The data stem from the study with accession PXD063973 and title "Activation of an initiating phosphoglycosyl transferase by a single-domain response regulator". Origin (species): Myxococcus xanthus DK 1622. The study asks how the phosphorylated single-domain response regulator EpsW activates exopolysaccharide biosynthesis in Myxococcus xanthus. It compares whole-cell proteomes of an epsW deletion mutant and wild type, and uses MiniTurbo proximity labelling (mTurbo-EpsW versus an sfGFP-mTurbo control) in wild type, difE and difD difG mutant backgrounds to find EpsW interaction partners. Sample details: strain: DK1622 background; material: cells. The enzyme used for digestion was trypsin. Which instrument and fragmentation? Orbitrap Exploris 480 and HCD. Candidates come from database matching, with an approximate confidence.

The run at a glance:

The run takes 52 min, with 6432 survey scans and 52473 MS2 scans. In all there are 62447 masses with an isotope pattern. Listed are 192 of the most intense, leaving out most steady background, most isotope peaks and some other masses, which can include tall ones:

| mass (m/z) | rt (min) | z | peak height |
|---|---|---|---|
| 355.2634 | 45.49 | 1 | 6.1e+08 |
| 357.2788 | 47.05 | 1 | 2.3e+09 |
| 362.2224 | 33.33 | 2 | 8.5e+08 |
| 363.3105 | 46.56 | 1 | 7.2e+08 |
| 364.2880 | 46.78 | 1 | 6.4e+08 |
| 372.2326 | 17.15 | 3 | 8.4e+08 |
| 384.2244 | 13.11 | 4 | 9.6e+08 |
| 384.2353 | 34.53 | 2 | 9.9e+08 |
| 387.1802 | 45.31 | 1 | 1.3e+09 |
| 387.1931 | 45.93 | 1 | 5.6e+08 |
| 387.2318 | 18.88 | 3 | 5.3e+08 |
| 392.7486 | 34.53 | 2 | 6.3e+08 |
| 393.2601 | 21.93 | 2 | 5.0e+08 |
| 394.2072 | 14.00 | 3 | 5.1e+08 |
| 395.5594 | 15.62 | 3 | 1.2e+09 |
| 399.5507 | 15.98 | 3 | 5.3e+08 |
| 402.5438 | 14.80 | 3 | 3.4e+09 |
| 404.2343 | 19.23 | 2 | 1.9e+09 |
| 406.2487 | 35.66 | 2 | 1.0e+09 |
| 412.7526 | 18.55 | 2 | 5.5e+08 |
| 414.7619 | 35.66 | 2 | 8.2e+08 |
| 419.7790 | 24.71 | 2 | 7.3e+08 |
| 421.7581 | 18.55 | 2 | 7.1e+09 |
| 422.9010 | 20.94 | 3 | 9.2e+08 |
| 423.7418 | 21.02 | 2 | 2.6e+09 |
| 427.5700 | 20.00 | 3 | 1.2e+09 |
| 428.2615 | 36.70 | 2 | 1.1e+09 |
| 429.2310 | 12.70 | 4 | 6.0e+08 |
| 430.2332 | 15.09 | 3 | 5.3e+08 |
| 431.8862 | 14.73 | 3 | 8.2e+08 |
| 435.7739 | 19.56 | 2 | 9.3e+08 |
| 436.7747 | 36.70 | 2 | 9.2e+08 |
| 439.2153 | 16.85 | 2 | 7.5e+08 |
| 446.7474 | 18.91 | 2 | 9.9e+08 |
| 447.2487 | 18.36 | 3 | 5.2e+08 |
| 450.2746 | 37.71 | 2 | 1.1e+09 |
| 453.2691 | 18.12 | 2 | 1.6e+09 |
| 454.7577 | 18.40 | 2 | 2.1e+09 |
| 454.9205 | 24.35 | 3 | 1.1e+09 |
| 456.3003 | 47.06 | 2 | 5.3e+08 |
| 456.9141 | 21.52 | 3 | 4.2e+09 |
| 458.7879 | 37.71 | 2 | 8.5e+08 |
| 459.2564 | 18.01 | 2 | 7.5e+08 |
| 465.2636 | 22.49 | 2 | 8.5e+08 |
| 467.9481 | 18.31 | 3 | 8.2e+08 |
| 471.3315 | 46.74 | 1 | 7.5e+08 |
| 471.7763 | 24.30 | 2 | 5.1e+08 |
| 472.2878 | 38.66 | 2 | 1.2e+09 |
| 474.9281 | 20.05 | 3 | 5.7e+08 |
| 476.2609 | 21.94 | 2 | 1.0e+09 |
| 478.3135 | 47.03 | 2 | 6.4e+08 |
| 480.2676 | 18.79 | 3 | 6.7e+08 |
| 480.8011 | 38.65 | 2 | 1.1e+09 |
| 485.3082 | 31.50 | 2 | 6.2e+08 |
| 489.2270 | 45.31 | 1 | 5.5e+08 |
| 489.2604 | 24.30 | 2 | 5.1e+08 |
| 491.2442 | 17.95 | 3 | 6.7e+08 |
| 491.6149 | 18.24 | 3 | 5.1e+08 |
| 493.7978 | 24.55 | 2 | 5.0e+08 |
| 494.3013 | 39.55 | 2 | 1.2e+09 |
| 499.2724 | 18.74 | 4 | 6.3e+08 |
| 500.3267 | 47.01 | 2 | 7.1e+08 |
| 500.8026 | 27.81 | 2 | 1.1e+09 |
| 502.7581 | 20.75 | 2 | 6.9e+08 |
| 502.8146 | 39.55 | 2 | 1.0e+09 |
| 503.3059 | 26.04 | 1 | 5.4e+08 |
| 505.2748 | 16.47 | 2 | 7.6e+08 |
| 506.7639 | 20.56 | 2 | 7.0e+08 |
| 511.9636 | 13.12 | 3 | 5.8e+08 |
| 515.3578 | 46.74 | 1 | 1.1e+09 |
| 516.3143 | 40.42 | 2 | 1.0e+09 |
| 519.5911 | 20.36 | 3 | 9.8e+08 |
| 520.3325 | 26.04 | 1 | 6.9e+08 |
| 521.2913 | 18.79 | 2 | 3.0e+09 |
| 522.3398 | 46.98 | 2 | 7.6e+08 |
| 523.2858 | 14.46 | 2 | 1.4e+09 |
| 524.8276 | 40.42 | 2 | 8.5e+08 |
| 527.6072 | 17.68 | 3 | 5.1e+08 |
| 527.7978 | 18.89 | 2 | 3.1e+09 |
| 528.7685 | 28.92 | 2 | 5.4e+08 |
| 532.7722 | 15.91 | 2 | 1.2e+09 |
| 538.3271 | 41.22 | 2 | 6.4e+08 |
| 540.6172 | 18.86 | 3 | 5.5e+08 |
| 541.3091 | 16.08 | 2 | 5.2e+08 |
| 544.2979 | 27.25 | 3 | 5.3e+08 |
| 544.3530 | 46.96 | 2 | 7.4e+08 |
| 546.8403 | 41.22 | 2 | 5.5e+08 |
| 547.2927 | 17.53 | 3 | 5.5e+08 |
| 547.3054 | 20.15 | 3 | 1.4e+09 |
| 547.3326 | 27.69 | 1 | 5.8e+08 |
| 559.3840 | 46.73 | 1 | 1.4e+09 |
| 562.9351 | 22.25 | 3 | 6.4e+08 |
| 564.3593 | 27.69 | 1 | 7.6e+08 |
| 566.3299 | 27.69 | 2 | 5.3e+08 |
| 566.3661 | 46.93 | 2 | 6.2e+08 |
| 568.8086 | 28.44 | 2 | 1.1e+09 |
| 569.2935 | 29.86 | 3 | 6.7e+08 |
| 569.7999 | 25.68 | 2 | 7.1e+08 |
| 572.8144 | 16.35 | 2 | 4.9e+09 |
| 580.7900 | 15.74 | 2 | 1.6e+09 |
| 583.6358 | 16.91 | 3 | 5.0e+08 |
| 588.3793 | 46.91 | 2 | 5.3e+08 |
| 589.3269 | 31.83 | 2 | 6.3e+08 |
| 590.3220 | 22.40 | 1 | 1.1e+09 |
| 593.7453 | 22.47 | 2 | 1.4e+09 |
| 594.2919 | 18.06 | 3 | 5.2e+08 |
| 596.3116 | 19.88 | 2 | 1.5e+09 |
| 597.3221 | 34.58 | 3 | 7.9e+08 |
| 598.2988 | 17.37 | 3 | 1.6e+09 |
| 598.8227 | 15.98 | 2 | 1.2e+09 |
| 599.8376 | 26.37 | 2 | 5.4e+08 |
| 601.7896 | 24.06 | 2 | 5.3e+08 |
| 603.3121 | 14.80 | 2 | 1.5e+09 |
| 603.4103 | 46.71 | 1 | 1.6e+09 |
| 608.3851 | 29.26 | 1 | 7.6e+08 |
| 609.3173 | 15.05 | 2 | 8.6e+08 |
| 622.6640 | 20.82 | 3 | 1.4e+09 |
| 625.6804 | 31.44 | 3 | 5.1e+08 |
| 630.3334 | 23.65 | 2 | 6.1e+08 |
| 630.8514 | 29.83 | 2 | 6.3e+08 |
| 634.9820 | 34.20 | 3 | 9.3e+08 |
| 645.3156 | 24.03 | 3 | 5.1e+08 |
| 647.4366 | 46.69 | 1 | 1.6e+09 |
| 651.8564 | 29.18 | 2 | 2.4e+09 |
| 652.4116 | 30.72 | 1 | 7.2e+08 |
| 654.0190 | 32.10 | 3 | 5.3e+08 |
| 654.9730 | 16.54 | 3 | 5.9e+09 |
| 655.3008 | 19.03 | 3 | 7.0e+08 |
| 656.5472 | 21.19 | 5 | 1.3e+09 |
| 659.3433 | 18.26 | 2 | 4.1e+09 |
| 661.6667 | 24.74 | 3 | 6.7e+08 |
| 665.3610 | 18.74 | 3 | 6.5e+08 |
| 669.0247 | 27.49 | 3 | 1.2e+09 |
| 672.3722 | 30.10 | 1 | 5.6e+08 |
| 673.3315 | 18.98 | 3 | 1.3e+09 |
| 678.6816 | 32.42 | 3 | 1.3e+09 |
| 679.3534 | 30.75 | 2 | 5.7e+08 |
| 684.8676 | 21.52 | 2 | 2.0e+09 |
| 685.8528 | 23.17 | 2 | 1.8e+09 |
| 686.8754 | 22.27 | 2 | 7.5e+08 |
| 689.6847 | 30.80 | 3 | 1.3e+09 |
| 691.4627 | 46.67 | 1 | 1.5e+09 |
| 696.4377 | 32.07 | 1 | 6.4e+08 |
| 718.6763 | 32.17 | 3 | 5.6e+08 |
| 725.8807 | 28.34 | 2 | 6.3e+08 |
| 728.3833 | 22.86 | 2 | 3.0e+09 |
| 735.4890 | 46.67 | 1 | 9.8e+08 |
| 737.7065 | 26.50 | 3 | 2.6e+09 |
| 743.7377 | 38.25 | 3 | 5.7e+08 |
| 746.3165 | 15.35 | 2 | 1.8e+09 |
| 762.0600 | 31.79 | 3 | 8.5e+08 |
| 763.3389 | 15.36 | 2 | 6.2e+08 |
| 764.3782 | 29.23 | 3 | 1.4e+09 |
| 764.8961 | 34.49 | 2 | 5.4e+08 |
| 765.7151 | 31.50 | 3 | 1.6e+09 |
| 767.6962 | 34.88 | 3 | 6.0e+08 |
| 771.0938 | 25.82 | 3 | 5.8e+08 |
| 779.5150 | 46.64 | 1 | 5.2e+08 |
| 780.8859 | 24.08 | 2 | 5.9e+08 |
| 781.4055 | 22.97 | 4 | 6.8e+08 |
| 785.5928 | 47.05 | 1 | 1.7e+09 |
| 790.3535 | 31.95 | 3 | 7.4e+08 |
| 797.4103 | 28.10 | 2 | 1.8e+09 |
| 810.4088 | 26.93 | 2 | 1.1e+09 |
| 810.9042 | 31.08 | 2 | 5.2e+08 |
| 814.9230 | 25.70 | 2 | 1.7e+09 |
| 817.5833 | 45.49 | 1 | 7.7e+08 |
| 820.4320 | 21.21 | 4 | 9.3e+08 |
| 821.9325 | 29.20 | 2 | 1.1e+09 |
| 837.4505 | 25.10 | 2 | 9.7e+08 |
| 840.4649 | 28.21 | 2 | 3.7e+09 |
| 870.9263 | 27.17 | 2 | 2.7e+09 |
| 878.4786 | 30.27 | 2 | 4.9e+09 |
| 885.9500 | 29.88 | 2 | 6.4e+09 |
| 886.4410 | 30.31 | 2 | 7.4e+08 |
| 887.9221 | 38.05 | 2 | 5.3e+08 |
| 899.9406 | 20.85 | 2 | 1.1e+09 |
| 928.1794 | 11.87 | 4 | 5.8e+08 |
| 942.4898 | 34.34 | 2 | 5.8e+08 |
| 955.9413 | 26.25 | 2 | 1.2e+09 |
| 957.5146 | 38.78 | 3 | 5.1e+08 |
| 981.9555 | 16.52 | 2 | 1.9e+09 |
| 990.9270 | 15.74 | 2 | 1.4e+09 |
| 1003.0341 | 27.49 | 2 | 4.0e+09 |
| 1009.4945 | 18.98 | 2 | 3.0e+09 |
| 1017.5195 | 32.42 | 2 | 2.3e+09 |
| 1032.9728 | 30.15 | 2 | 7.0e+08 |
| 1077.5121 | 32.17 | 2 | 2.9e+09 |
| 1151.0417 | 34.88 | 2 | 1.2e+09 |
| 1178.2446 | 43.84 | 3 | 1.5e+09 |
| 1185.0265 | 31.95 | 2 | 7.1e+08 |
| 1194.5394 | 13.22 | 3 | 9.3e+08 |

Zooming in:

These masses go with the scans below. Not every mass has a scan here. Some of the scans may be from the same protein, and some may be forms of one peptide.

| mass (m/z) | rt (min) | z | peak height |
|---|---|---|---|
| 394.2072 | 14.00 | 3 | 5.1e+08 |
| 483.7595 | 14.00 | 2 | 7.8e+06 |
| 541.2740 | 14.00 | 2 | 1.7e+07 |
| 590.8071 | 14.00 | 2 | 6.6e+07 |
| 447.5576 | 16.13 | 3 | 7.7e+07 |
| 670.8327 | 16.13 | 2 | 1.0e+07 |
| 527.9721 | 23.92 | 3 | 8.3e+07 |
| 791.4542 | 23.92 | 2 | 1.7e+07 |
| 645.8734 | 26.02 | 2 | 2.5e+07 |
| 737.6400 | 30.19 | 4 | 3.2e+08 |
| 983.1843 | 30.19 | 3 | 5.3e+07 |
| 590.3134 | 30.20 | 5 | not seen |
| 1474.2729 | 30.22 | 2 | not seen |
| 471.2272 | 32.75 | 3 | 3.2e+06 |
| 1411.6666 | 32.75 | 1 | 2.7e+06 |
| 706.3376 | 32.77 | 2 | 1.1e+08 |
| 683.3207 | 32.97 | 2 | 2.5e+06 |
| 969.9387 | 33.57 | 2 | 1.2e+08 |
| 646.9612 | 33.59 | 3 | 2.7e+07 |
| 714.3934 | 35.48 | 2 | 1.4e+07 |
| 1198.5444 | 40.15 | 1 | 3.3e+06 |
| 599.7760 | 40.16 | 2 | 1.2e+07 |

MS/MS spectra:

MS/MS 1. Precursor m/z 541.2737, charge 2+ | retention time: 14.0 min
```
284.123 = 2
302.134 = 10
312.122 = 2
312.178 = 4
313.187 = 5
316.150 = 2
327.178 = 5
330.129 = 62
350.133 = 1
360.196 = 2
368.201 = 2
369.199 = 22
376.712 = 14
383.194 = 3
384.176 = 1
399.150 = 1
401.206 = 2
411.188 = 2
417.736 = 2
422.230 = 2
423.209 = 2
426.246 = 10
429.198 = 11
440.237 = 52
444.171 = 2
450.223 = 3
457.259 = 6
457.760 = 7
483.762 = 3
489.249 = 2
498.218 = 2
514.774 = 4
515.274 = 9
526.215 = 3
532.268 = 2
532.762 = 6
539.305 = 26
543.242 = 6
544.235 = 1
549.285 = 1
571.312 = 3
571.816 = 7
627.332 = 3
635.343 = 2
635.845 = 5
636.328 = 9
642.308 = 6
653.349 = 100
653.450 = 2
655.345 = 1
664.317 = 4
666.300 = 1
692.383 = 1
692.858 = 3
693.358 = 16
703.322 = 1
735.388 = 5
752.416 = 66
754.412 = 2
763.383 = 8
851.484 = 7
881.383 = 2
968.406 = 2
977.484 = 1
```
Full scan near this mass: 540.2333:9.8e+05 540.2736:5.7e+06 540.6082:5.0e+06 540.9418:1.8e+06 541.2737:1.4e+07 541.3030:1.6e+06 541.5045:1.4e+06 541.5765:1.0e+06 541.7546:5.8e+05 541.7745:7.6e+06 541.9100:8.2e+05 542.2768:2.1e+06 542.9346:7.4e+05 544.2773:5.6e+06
Annotated peaks: y2+ +HR (312.178) | y3+ +G (369.199) | y4+ +A (440.237) | y5+ +V (539.305) | y6+ +N (653.349) | y6++ (327.178) | y7+ +V (752.416) | y7++ (376.712) | y8+ +V (851.484) | y8++ (426.246) | y9++ +D (483.762) | b3+ +DDV (330.129) | b4+ +V (429.198) | b5+ +N (543.242) | b6+ +V (642.308) | y4-NH3+ (423.209) | y6-NH3+ (636.328) | y7-NH3+ (735.388) | y7-NH3++ (368.201) | y8-NH3++ (417.736) | b3-H2O+ (312.122) | b4-H2O+ (411.188) | b5-NH3+ (526.215) | a3+ (302.134) | a4+ (401.206) | prec-H2O++ (532.268) | prec-NH3++ (532.762) | int. VVN (313.187)
Hits:
1) DDVVNVAGHR: 0.99
Source protein: Acetyl-coenzyme A synthetase (acsA, Q1D984)

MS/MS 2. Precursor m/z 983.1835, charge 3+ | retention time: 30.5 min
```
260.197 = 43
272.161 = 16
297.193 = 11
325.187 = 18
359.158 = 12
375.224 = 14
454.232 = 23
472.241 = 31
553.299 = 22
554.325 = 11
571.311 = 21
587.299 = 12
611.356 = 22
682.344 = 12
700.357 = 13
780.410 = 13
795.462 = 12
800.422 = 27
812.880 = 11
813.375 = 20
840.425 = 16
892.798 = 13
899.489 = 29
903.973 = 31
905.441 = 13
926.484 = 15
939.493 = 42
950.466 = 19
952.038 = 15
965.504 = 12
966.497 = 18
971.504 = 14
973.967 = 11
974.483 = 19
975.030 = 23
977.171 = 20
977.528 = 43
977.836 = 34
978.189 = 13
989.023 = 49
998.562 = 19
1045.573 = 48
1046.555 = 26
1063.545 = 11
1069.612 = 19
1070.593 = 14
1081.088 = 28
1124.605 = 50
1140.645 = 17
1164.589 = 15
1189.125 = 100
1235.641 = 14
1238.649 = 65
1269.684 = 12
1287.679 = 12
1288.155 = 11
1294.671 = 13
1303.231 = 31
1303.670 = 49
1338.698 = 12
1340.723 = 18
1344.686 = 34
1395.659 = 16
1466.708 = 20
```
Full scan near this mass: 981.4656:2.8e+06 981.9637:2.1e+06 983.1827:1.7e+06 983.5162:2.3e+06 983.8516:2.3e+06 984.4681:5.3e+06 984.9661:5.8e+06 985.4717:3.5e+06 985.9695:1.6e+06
Annotated peaks: y2+ +LK (260.197) | y3+ +D (375.224) | y5+ +PD (587.299) | y7+ +GR (800.422) | y8+ +V (899.489) | y9+ +V (998.562) | y10+ +A (1069.612) | y11+ +A (1140.645) | y12+ +E (1269.684) | y13+ +A (1340.723) | y17++ (903.973) | y18++ +A (939.493) | y19++ +V (989.023) | y20++ +L (1045.573) | y21++ +A (1081.088) | y22++ +S (1124.605) | y23++ +E (1189.125) | y24++ +V (1238.649) | y26++ +AE (1338.698) | y26+++ (892.798) | y27+++ +T (926.484) | b3+ +LGT (272.161) | b5+ +AE (472.241) | b6+ +V (571.311) | b7+ +E (700.357) | b10+ +SAL (971.504) | b11+ +V (1070.593) | b27++ (1344.686) | y25-NH3++ (1294.671) | b4-H2O+ (325.187) | b5-H2O+ (454.232) | b6-H2O+ (553.299) | b7-H2O+ (682.344) | b9-H2O+ (840.425) | b20-H2O++ (966.497) | prec-H2O+++ (977.171) | int. GTAE (359.158)
Hits:
1) LGTAEVESALVAHETVAEAAVVGRPDDLK: 0.99
Source protein: Acetyl-coenzyme A synthetase (acsA, Q1D984)

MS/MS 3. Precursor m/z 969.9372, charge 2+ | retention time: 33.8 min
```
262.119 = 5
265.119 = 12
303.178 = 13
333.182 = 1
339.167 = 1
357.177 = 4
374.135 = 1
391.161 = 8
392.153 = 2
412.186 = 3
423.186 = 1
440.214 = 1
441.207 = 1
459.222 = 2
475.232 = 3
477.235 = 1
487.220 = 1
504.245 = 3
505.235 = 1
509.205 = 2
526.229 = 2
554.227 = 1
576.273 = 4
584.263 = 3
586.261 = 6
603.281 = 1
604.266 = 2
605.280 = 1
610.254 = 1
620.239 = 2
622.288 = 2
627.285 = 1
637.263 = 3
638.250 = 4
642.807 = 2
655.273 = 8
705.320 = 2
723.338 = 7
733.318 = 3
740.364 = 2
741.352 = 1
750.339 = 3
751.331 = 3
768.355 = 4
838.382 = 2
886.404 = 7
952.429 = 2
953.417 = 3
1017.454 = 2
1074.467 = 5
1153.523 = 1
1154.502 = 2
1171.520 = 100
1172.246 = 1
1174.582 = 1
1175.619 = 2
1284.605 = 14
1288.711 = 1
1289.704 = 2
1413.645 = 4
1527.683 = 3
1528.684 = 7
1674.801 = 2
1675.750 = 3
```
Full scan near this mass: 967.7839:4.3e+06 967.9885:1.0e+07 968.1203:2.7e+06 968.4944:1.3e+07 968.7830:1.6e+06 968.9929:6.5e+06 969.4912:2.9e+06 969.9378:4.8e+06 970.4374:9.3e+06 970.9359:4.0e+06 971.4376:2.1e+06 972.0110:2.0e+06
Annotated peaks: y3+ +GAR (303.178) | y6+ +TGD (576.273) | y7+ +F (723.338) | y8+ +Y (886.404) | y9+ +M (1017.454) | y10+ +G (1074.467) | y11+ +P (1171.520) | y11++ (586.261) | y12+ +L (1284.605) | y12++ (642.807) | y13+ +E (1413.645) | y14+ +N (1527.683) | b2+ +TY (265.119) | b3+ +F (412.186) | b4+ +N (526.229) | b5+ +E (655.273) | b6+ +L (768.355) | y11-NH3+ (1154.502) | b4-NH3+ (509.205) | b5-H2O+ (637.263) | b5-NH3+ (638.250) | b6-H2O+ (750.339) | b6-NH3+ (751.331) | a6+ (740.364) | int. FN (262.119) | int. NEL-H2O (339.167) | int. NEL (357.177) | int. FNE (391.161) | int. FNEL (504.245) | int. YFNE (554.227)
Hits:
1) TYFNELPGMYFTGDGAR: 0.99
Source protein: Acetyl-coenzyme A synthetase (acsA, Q1D984)

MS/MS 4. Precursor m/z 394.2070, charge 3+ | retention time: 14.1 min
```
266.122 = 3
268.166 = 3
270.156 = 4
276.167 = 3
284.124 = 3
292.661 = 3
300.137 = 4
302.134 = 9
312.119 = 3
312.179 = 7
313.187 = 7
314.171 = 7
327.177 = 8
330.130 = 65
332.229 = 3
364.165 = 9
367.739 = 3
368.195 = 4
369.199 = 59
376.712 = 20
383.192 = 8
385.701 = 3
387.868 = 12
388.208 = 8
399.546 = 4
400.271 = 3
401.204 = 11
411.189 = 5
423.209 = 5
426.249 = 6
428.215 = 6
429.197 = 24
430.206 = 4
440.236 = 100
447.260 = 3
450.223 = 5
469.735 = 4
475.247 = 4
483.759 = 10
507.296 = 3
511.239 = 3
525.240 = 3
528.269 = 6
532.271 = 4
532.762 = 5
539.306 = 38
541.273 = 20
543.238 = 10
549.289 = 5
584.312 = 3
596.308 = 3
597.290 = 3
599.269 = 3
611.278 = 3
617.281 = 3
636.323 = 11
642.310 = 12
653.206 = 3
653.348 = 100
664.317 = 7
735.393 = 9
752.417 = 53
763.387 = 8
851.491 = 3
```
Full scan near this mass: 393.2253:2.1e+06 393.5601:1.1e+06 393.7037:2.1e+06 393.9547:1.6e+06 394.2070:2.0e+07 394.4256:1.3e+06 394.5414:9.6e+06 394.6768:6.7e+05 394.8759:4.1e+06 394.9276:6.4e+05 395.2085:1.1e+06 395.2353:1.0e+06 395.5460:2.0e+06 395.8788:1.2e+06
Compared with scan 1, this peptide measures about 99.07 Da heavier. The two peak together, so the shorter may have broken off the longer in the ion source. The peaks in common include scan 1's y5+, y6+, y6++, y7+, y7++, y8+, y8++ and y9++. Shifted by that mass: scan 1's b3+ to 429.197 (b4+ here), b4+ to 528.269 (b5+ here), b5+ to 642.310 (b6+ here).
Annotated peaks: y2+ +HR (312.179) | y3+ +G (369.199) | y4+ +A (440.236) | y5+ +V (539.306) | y5++ (270.156) | y6+ +N (653.348) | y6++ (327.177) | y7+ +V (752.417) | y7++ (376.712) | y8+ +V (851.491) | y8++ (426.249) | y9++ +D (483.759) | y10++ +D (541.273) | b3+ +VDD (330.130) | b4+ +V (429.197) | b5+ +V (528.269) | b6+ +N (642.310) | y4-NH3+ (423.209) | y6-NH3+ (636.323) | y7-NH3+ (735.393) | y7-NH3++ (368.195) | y9-NH3++ (475.247) | y10-H2O++ (532.271) | y10-NH3++ (532.762) | b3-H2O+ (312.119) | b4-H2O+ (411.189) | a3+ (302.134) | a4+ (401.204) | prec-H2O+++ (388.208) | int. AGH (266.122) | int. VVN (313.187) | int. DVV (314.171) | int. DVVN (428.215)
Hits:
1) VDDVVNVAGHR: 0.99
Source protein: Acetyl-coenzyme A synthetase (acsA, Q1D984)

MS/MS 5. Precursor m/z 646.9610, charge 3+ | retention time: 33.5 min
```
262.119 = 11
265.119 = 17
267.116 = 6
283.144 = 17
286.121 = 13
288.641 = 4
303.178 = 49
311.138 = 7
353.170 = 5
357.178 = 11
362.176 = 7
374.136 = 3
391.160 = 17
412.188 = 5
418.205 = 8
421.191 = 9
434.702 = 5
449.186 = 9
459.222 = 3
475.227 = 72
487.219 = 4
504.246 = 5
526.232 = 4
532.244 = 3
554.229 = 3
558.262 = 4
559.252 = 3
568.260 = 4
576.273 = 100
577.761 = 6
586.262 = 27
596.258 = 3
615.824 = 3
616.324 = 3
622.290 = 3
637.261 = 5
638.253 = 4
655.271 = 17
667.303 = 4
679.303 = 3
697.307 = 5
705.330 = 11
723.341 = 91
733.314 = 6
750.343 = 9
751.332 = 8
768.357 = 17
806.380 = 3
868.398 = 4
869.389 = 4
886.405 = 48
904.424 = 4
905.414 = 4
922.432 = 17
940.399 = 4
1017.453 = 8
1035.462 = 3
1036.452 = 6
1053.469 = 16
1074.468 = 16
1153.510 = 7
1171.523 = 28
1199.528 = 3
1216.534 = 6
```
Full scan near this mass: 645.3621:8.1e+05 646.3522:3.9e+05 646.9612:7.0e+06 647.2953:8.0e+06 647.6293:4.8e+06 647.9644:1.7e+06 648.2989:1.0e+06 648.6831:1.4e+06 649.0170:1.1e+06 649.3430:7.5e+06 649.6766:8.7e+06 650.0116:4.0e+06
The same neutral mass as scan 3, in a different charge state and at about the same time. The peaks in common include that scan's y3+, y6+, y7+, y8+, y9+, y10+, y11+ and y11++.
Annotated peaks: y3+ +GAR (303.178) | y4+ +D (418.205) | y5+ +G (475.227) | y6+ +T (576.273) | y6++ (288.641) | y7+ +F (723.341) | y7++ (362.176) | y8+ +Y (886.405) | y9+ +M (1017.453) | y10+ +G (1074.468) | y11+ +P (1171.523) | y11++ (586.262) | b2+ +TY (265.119) | b3+ +F (412.188) | b4+ +N (526.232) | b5+ +E (655.271) | b6+ +L (768.357) | b8+ +PG (922.432) | b9+ +M (1053.469) | b10+ +Y (1216.534) | y6-H2O+ (558.262) | y6-NH3+ (559.252) | y7-H2O+ (705.330) | y7-H2O++ (353.170) | y8-H2O+ (868.398) | y8-NH3+ (869.389) | y8-H2O++ (434.702) | y11-H2O+ (1153.510) | b5-H2O+ (637.261) | b6-H2O+ (750.343) | b6-NH3+ (751.332) | b8-H2O+ (904.424) | b9-H2O+ (1035.462) | b9-NH3+ (1036.452) | int. FN (262.119) | int. YF-CO (283.144) | int. PGM (286.121) | int. YF (311.138) | int. NEL (357.178) | int. FNE (391.160) | int. PGMY (449.186) | int. FNEL (504.246) | int. YFNE (554.229) | int. PGMYF (596.258) | int. PGMYFT (697.307)
Hits:
1) TYFNELPGMYFTGDGAR: 0.99
Source protein: Acetyl-coenzyme A synthetase (acsA, Q1D984)

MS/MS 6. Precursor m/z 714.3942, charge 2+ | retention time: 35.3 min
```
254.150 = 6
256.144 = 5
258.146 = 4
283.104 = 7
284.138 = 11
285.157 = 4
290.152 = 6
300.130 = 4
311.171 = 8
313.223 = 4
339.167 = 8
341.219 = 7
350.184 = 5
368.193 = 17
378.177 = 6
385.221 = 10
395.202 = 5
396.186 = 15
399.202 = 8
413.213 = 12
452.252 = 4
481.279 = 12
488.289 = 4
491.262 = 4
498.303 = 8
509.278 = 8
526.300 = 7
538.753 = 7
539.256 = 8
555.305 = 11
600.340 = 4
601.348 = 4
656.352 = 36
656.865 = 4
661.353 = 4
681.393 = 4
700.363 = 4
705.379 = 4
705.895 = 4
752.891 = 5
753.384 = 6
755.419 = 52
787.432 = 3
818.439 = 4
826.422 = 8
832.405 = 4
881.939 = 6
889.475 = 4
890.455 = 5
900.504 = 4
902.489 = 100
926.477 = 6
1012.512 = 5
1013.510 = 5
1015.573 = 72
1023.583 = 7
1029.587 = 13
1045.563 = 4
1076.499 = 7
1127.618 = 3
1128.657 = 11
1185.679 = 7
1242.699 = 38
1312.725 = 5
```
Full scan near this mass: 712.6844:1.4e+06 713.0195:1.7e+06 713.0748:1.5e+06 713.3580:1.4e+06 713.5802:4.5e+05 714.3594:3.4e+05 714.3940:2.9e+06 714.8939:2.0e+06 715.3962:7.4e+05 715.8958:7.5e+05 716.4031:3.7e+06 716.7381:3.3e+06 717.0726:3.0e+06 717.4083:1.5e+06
Annotated peaks: y3+ +PWP (399.202) | y4+ +R (555.305) | y5+ +T (656.352) | y6+ +V (755.419) | y7+ +F (902.489) | y8+ +L (1015.573) | y9+ +L (1128.657) | y10+ +G (1185.679) | y11+ +G (1242.699) | b4+ (300.130) | b5+ +L (413.213) | b6+ +L (526.300) | b10+ (1029.587) | b12+ +PW (1312.725) | b12++ (656.865) | y2-H2O+ (284.138) | b4-NH3+ (283.104) | b5-H2O+ (395.202) | b5-NH3+ (396.186) | b6-NH3+ (509.278) | a5+ (385.221) | a6+ (498.303) | int. GGLL (341.219)
Hits:
1) GQGGLLFVTRPWP: 0.99
Source protein: Acetyl-coenzyme A synthetase (acsA, Q1D984)

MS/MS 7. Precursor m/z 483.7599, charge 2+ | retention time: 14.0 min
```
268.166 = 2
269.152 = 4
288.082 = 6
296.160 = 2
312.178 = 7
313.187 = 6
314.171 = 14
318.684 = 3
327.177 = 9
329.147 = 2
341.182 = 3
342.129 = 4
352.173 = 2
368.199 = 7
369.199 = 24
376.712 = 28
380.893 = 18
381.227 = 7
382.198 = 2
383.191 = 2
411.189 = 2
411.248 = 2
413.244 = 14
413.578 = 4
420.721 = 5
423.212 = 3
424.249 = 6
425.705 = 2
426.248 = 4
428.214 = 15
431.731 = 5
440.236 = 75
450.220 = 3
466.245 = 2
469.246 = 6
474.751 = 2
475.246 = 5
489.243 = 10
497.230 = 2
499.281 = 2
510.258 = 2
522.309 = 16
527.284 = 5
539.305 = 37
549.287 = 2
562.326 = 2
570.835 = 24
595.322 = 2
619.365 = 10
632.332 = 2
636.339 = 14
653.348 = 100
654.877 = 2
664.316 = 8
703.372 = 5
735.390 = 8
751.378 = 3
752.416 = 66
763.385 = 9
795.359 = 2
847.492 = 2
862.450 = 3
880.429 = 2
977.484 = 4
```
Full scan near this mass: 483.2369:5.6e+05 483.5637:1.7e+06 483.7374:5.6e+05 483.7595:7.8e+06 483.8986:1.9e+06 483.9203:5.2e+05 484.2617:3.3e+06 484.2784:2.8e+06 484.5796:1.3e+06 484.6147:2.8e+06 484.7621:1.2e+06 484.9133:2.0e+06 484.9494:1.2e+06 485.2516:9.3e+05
Relative to scan 1, the neutral mass is about 115.03 Da lighter. The two peak together, so the shorter may have broken off the longer in the ion source. Recurring here: scan 1's y3+, y4+, y5+, y6+, y6++, y7+, y7++ and y8++. Shifted by that mass: that scan's b4+ to 314.171 (b3+ here), b5+ to 428.214 (b4+ here), b6+ to 527.284 (b5+ here).
Annotated peaks: y2+ +HR (312.178) | y3+ +G (369.199) | y4+ +A (440.236) | y5+ +V (539.305) | y6+ +N (653.348) | y6++ (327.177) | y7+ +V (752.416) | y7++ (376.712) | y8++ +V (426.248) | b3+ +DVV (314.171) | b4+ +N (428.214) | b5+ +V (527.284) | y3-NH3+ (352.173) | y4-NH3+ (423.212) | y7-NH3+ (735.390) | y7-NH3++ (368.199) | b3-H2O+ (296.160) | b4-NH3+ (411.189) | b5-NH3+ (510.258) | prec-H2O++ (474.751) | prec-NH3++ (475.246) | int. VVN (313.187)
Hits:
1) DVVNVAGHR: 0.99
Source protein: Acetyl-coenzyme A synthetase (acsA, Q1D984)

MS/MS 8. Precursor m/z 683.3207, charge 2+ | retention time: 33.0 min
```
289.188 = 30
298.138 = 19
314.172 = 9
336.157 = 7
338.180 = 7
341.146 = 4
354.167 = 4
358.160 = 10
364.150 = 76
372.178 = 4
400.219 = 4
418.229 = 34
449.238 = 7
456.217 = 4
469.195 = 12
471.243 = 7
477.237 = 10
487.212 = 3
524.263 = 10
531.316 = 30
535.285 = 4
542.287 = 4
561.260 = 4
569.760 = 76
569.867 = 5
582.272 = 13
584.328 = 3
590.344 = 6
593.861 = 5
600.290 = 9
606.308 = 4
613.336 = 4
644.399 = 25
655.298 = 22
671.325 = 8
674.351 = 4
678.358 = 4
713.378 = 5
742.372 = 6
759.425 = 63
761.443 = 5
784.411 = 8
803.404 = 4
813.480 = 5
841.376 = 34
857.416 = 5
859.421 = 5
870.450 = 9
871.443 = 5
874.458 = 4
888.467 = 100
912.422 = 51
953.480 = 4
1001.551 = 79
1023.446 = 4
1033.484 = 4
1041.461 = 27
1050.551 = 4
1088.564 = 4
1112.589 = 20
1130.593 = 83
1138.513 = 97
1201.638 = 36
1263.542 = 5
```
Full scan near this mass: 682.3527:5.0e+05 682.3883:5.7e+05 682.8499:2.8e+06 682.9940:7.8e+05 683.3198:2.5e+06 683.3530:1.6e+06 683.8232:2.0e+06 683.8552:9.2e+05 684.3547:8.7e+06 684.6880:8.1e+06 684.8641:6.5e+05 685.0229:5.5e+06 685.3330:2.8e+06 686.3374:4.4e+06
Annotated peaks: y2+ +YR (338.180) | y3+ +W (524.263) | y4+ +M (655.298) | y5+ +W (841.376) | y6+ +A (912.422) | y7+ +E (1041.461) | y8+ +P (1138.513) | y8++ (569.760) | y7-H2O+ (1023.446) | int. PEA (298.138) | int. NPE (341.146)
Hits:
1) INPEAWMWYR: 0.99
Source protein: Acetyl-coenzyme A synthetase (acsA, Q1D984)

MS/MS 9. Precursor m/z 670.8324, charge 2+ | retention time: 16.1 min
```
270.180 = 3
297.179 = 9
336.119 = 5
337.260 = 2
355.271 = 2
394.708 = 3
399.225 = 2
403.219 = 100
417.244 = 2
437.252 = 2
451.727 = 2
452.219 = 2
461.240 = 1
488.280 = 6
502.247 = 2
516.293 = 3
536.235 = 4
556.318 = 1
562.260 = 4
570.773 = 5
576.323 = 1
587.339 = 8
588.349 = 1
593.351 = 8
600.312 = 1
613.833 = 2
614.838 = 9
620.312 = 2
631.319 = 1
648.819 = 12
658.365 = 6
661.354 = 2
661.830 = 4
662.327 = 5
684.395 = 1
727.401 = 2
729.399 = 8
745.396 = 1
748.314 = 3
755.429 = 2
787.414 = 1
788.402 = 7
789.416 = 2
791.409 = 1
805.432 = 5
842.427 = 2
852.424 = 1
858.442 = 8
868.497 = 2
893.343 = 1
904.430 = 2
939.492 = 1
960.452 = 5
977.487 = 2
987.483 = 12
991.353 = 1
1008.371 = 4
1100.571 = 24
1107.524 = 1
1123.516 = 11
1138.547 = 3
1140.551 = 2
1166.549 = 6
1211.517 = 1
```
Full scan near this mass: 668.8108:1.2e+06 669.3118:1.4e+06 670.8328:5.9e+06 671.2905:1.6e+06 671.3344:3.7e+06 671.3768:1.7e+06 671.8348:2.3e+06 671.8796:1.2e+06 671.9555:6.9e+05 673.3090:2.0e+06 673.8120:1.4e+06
Annotated peaks: y3+ +YVR (437.252) | y4+ +R (593.351) | y6+ +PD (805.432) | y6++ (403.219) | y8+ +GD (977.487) | y9+ +Y (1140.551) | y9++ (570.773) | y10++ +V (620.312) | b5+ (536.235) | b7+ +PD (748.314) | b8+ +R (904.430) | b10+ +YV (1166.549) | y4-NH3+ (576.323) | y6-H2O+ (787.414) | y6-NH3+ (788.402) | y6-NH3++ (394.708) | y7-H2O++ (451.727) | y7-NH3++ (452.219) | y8-NH3+ (960.452) | y9-NH3+ (1123.516) | y9-NH3++ (562.260) | a10+ (1138.547) | prec-H2O++ (661.830) | prec-NH3++ (662.327) | int. YGD (336.119) | int. PDRYV (631.319)
Hits:
1) TVYGDPDRYVR: 0.99
Source protein: Acetyl-coenzyme A synthetase (acsA, Q1D984)
Probable co-eluting peptide: LKLEEAAAAQAAR/2 at m/z 671.38, with b3+ (355.271) | y5+ (516.293) | y7+ (658.365) | b6+ (684.395) | y8+ (729.399) | b7+ (755.429) | y9+ (858.442) | y10+ (987.483) | y11+ (1100.571)

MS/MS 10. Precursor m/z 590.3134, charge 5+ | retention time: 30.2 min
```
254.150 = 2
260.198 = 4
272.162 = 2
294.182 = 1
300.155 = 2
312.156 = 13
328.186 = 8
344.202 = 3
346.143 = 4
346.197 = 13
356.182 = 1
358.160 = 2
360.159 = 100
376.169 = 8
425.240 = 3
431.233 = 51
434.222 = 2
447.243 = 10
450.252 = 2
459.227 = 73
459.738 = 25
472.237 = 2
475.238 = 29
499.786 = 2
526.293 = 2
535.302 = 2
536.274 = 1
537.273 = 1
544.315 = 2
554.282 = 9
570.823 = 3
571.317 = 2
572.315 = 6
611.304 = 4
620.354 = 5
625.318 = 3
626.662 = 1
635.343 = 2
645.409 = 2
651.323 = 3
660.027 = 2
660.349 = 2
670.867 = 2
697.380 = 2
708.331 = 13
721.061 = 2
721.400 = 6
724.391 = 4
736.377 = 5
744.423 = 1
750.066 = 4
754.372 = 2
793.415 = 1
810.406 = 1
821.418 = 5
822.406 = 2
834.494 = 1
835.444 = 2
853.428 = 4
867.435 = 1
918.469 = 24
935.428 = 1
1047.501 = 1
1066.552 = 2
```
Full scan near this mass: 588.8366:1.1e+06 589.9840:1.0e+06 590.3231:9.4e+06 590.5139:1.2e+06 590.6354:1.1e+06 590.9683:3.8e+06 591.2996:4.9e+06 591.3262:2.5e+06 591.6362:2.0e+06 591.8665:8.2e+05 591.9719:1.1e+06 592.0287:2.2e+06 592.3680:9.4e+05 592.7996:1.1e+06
The same neutral mass as scan 2, at another charge and at about the same time. Recurring here: scan 2's b3+, b5+, b6+ and y2+.
Annotated peaks: y2+ +LK (260.198) | y8++ (450.252) | y9++ +V (499.786) | y10++ +A (535.302) | y11++ +A (570.823) | y12++ +E (635.343) | y13++ +A (670.867) | y16++ +ETV (835.444) | y18+++ +AH (626.662) | y20+++ +LV (697.380) | y21+++ +A (721.061) | y22+++ +S (750.066) | b3+ +LGT (272.162) | b5+ +AE (472.237) | b6+ +V (571.317) | y10-H2O++ (526.293) | b3-H2O+ (254.150)
Hits:
1) LGTAEVESALVAHETVAEAAVVGRPDDLK: 0.90
Source protein: Acetyl-coenzyme A synthetase (acsA, Q1D984)
Probable co-eluting peptide: EAVPVDLEPLGNDQFK/3 at m/z 590.97, with y2+ (294.182) | b3+ (300.155) | b6+ (611.304) | y6+ (708.331) | b7+ (724.391) | y7+ (821.418) | b8+ (853.428) | y8+ (918.469)

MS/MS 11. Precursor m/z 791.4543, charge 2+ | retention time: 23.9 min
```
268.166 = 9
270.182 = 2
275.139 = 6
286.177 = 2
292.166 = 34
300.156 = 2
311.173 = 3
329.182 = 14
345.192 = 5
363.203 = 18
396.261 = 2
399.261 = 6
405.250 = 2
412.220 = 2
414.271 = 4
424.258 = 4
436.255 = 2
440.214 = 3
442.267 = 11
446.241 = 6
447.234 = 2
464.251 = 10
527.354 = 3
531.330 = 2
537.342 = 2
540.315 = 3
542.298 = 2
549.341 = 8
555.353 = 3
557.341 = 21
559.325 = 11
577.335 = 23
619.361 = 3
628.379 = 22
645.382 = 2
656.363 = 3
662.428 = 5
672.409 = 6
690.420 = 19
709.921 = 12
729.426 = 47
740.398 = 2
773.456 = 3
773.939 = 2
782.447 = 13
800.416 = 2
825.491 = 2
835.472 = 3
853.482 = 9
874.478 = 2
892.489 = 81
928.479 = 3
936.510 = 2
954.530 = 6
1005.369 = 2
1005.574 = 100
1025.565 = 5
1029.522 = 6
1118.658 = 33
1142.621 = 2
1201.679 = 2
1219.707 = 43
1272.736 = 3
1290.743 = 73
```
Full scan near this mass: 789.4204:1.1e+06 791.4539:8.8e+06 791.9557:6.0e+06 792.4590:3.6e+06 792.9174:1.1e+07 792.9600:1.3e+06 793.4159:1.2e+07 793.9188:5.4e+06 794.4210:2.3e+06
Annotated peaks: y5+ (557.341) | y6+ +A (628.379) | y7+ +T (729.426) | y8+ +Y (892.489) | y9+ +L (1005.574) | y10+ +I (1118.658) | y11+ +T (1219.707) | y12+ +A (1290.743) | y13++ +K (709.921) | b2+ +YK (292.166) | b3+ +A (363.203) | b4+ +T (464.251) | b5+ +I (577.335) | b6+ +L (690.420) | b7+ +Y (853.482) | b8+ +T (954.530) | b9+ +A (1025.565) | y5-NH3+ (540.315) | y8-H2O+ (874.478) | y12-H2O+ (1272.736) | b2-NH3+ (275.139) | b3-H2O+ (345.192) | b4-H2O+ (446.241) | b5-H2O+ (559.325) | b6-H2O+ (672.409) | b7-H2O+ (835.472) | a4+ (436.255) | a5+ (549.341) | a6+ (662.428) | a7+ (825.491) | prec-H2O++ (782.447) | int. ATI-H2O (268.166) | int. ATI (286.177) | int. ATIL (399.261) | int. KATI (414.271)
Hits:
1) YKATILYTAPTAIR: 0.99
Source protein: Acetyl-coenzyme A synthetase (acsA, Q1D984)

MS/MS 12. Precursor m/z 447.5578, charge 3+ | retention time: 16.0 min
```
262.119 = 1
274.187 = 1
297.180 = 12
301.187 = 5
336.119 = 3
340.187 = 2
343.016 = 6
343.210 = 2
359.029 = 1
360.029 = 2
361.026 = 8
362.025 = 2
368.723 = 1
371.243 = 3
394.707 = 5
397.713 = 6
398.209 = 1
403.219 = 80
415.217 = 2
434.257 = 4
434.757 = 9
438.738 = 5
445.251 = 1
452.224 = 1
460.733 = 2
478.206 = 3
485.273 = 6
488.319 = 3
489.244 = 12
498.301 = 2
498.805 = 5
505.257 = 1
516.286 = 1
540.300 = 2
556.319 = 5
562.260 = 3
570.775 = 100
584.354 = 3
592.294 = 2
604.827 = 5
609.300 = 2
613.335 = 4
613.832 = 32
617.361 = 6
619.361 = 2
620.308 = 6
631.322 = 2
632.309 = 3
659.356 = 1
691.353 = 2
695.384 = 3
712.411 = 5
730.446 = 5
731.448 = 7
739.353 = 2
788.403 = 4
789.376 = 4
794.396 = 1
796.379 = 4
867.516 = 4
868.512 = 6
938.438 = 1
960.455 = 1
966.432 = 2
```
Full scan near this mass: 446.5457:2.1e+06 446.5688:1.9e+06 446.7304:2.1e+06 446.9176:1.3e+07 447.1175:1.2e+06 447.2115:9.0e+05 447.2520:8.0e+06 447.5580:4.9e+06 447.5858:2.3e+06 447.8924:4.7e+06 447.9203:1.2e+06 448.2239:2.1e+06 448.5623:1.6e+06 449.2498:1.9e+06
Same neutral mass as scan 9, at another charge and at about the same time. The peaks in common include that scan's y6++, y9++ and y10++.
Annotated peaks: y2+ +VR (274.187) | y4++ +RY (297.180) | y6++ +PD (403.219) | y7++ +D (460.733) | y8++ +G (489.244) | y9++ +Y (570.775) | y10++ +V (620.308) | y5-NH3+ (691.353) | y6-NH3+ (788.403) | y6-NH3++ (394.707) | y7-NH3++ (452.224) | y8-NH3+ (960.455) | y9-NH3++ (562.260) | int. YGD (336.119) | int. PDRYV (631.322)
Hits:
1) TVYGDPDRYVR: 0.99
Source protein: Acetyl-coenzyme A synthetase (acsA, Q1D984)

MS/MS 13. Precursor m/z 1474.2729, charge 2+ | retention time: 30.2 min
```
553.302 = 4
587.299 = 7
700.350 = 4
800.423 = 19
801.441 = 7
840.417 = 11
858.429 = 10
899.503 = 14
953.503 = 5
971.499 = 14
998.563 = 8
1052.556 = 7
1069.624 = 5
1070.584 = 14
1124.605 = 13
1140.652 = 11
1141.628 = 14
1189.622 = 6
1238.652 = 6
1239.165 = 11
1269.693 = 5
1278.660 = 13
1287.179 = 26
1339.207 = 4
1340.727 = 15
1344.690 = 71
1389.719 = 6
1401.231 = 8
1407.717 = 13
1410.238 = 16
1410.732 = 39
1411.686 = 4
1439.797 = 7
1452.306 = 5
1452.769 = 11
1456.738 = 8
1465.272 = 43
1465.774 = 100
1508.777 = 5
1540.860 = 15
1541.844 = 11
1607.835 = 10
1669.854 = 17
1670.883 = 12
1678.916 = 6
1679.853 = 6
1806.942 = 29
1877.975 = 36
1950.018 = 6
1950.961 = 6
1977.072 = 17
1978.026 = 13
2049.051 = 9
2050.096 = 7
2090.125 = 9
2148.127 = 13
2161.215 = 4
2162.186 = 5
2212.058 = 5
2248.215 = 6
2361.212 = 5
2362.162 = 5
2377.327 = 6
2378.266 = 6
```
The same neutral mass as scan 2, in a different charge state and at about the same time. The peaks in common include that scan's y7+, y8+, y9+, y11+, y12+, y13+, y22++ and y24++.
Annotated peaks: y5+ (587.299) | y7+ +GR (800.423) | y8+ +V (899.503) | y9+ +V (998.563) | y11+ +AA (1140.652) | y12+ +E (1269.693) | y13+ +A (1340.727) | y14+ +V (1439.797) | y15+ +T (1540.860) | y16+ +E (1669.854) | y17+ +H (1806.942) | y18+ +A (1877.975) | y19+ +V (1977.072) | y20+ +L (2090.125) | y22+ +SA (2248.215) | y22++ (1124.605) | y24++ +VE (1238.652) | b7+ (700.350) | b9+ +SA (858.429) | b10+ +L (971.499) | b11+ +V (1070.584) | b12+ +A (1141.628) | b13+ +H (1278.660) | b14+ +E (1407.717) | b15+ +T (1508.777) | b16+ +V (1607.835) | b20+ (1950.018) | b21+ +V (2049.051) | b22+ +V (2148.127) | b24+ +GR (2361.212) | b26++ +PD (1287.179) | b27++ +D (1344.690) | b28++ +L (1401.231) | b6-H2O+ (553.302) | b9-H2O+ (840.417) | b10-H2O+ (953.503) | b11-H2O+ (1052.556) | b14-H2O+ (1389.719) | prec-H2O++ (1465.272) | prec-NH3++ (1465.774) | y24++ M+1 (1239.165)
Hits:
1) LGTAEVESALVAHETVAEAAVVGRPDDLK: 0.99
Source protein: Acetyl-coenzyme A synthetase (acsA, Q1D984)

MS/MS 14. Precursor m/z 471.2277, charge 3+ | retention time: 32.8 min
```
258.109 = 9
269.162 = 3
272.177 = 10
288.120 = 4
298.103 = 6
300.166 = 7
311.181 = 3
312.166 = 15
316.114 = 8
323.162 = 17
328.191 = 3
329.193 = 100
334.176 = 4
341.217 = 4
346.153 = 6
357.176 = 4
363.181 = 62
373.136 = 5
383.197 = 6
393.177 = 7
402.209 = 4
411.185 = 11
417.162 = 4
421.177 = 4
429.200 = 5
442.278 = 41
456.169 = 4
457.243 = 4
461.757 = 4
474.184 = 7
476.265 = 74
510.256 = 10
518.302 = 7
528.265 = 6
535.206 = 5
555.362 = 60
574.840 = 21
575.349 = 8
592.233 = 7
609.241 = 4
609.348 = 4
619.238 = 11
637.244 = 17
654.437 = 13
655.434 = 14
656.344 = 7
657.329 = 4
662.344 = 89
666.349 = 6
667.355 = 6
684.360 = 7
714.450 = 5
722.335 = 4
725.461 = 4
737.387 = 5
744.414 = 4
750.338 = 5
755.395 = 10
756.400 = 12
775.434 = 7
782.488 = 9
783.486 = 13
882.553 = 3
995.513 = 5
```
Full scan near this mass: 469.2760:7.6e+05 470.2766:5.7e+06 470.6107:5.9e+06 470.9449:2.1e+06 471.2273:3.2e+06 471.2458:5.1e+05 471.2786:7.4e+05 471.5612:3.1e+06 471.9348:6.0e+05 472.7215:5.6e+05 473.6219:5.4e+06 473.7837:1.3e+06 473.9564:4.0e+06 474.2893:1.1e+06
Annotated peaks: y3+ +MGR (363.181) | y4+ +L (476.265) | y5+ +W (662.344) | y6+ +I (775.434) | y8+ +GY (995.513) | b3+ +TDA (288.120) | b4+ +E (417.162) | b5+ +G (474.184) | b6+ +Y (637.244) | b7+ +I (750.338) | y3-NH3+ (346.153) | y5-NH3++ (323.162) | b5-H2O+ (456.169) | b6-H2O+ (619.238) | a7+ (722.335) | int. AEG (258.109) | int. GYI (334.176) | int. DAEG (373.136)
Hits:
1) TDAEGYIWLMGR: 0.99
Source protein: Acetyl-coenzyme A synthetase (acsA, Q1D984)
Probable co-eluting peptide: EADLVVGAVLIPGR/3 at m/z 470.28, with b3+ (316.114) | y3+ (329.193) | b4+ (429.200) | y4+ (442.278) | b5+ (528.265) | y5+ (555.362) | b7+ (684.360) | b8+ (755.395) | y8+ (782.488)

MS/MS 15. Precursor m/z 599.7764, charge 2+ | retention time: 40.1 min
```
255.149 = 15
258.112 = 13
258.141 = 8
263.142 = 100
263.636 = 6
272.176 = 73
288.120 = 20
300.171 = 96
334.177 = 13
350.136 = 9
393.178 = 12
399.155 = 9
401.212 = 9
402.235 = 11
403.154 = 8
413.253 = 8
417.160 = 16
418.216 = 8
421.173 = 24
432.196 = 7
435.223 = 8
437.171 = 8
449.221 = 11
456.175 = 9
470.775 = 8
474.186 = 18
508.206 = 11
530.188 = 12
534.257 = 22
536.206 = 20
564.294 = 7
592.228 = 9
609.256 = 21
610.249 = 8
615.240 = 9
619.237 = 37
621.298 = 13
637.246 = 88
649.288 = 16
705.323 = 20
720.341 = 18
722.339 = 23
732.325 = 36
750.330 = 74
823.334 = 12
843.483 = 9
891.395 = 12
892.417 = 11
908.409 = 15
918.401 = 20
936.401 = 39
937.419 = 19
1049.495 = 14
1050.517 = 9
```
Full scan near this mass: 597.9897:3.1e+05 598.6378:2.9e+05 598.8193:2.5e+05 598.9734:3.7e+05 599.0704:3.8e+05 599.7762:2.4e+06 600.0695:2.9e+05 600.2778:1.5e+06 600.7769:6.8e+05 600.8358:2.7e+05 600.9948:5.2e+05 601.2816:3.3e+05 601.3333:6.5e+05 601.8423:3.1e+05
Against scan 14, the neutral mass is about 213.12 Da lighter. The peaks in common include that scan's b3+, b4+, b5+, b6+ and b7+. Shifted by that mass: scan 14's y4+ to 263.142 (y2+ here), y5+ to 449.221 (y3+ here).
Annotated peaks: y2+ +LM (263.142) | y3+ +W (449.221) | b3+ +TDA (288.120) | b4+ +E (417.160) | b5+ +G (474.186) | b6+ +Y (637.246) | b7+ +I (750.330) | b8+ +W (936.401) | b9+ +L (1049.495) | b4-H2O+ (399.155) | b5-H2O+ (456.175) | b6-H2O+ (619.237) | b7-H2O+ (732.325) | b8-H2O+ (918.401) | a7+ (722.339) | a8+ (908.409) | int. IW-CO (272.176) | int. IW (300.171) | int. GYI (334.177) | int. EGY (350.136) | int. IWL (413.253) | int. AEGY (421.173)
Hits:
1) TDAEGYIWLM: 0.99
Source protein: Acetyl-coenzyme A synthetase (acsA, Q1D984)

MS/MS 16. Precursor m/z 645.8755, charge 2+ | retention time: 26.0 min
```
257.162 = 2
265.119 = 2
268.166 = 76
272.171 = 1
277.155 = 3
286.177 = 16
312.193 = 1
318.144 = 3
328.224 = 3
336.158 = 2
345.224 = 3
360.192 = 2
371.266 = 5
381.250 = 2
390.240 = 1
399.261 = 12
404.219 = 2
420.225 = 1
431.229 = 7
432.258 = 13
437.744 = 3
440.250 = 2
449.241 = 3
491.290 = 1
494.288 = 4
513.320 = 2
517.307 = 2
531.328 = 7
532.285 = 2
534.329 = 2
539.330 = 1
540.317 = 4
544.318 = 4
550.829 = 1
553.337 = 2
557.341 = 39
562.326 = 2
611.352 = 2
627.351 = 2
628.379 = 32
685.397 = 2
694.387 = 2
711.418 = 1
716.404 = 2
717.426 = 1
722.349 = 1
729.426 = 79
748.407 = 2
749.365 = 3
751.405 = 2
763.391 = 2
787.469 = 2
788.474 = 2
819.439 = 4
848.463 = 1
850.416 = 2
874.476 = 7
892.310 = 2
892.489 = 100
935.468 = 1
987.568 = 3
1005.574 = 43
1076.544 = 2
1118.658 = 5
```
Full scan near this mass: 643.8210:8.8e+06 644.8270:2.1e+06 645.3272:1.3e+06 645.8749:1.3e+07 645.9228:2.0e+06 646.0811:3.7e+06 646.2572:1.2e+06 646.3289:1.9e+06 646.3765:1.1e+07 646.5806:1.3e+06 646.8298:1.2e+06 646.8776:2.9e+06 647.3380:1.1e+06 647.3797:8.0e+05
Annotated peaks: y5+ (557.341) | y6+ +A (628.379) | y7+ +T (729.426) | y8+ +Y (892.489) | y9+ +L (1005.574) | y10+ +I (1118.658) | b3+ +ATI (286.177) | b4+ +L (399.261) | b5+ +Y (562.326) | y5-H2O+ (539.330) | y5-NH3+ (540.317) | y6-NH3+ (611.352) | y7-H2O+ (711.418) | y8-H2O+ (874.476) | y8-H2O++ (437.744) | y9-H2O+ (987.568) | y9-H2O++ (494.288) | y10-H2O++ (550.829) | b3-H2O+ (268.166) | b4-H2O+ (381.250) | b5-H2O+ (544.318) | b7-H2O+ (716.404) | a4+ (371.266) | a5+ (534.329) | int. YT (265.119) | int. LY (277.155) | int. YTA-H2O (318.144) | int. TIL (328.224) | int. YTA (336.158) | int. ILY (390.240) | int. LYTA (449.241) | int. TILY (491.290)
Hits:
1) ATILYTAPTAIR: 0.50
2) ATILYTAPTALR: 0.50
Source protein: Acetyl-coenzyme A synthetase (acsA, Q1D984)
Probable co-eluting peptide: DTYKVDQVIQHPTFGTGYVSAVR/4 at m/z 646.08, with y3+ (345.224) | y4+ (432.258) | y5+ (531.328) | y6+ (694.387) | y7+ (751.405)

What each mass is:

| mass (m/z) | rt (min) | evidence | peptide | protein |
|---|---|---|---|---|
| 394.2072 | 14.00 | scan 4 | VDDVVNVAGHR | acsA |
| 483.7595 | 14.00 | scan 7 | DVVNVAGHR | acsA |
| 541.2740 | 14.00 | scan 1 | DDVVNVAGHR | acsA |
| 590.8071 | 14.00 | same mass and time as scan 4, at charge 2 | VDDVVNVAGHR | acsA |
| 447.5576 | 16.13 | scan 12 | TVYGDPDRYVR | acsA |
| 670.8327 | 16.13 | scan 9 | TVYGDPDRYVR | acsA |
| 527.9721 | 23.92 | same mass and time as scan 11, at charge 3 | YKATILYTAPTAIR | acsA |
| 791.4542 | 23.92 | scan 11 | YKATILYTAPTAIR | acsA |
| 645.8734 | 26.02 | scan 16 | ATILYTAPTAIR (I or L uncertain) | acsA |
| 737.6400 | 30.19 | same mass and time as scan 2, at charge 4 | LGTAEVESALVAHETVAEAAVVGRPDDLK | acsA |
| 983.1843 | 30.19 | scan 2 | LGTAEVESALVAHETVAEAAVVGRPDDLK | acsA |
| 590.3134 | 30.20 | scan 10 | LGTAEVESALVAHETVAEAAVVGRPDDLK | acsA |
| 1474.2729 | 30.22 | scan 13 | LGTAEVESALVAHETVAEAAVVGRPDDLK | acsA |
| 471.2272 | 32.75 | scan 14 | TDAEGYIWLMGR | acsA |
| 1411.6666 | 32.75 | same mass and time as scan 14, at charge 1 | TDAEGYIWLMGR | acsA |
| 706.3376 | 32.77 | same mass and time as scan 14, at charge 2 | TDAEGYIWLMGR | acsA |
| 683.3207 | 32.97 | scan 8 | INPEAWMWYR | acsA |
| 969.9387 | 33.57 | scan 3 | TYFNELPGMYFTGDGAR | acsA |
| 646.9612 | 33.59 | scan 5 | TYFNELPGMYFTGDGAR | acsA |
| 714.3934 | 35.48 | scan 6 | GQGGLLFVTRPWP | acsA |
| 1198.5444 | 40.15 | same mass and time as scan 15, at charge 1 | TDAEGYIWLM | acsA |
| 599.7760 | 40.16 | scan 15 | TDAEGYIWLM | acsA |

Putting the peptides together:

- Scans 1, 2, 3, 4, 5, 6, 7, 8, 9, 10, 11, 12, 13, 14, 15 and 16: 12 peptides of Acetyl-coenzyme A synthetase (acsA, Q1D984). These scans cover residues 362-375, 403-412, 472-484 and 489-568 of its 658 residues.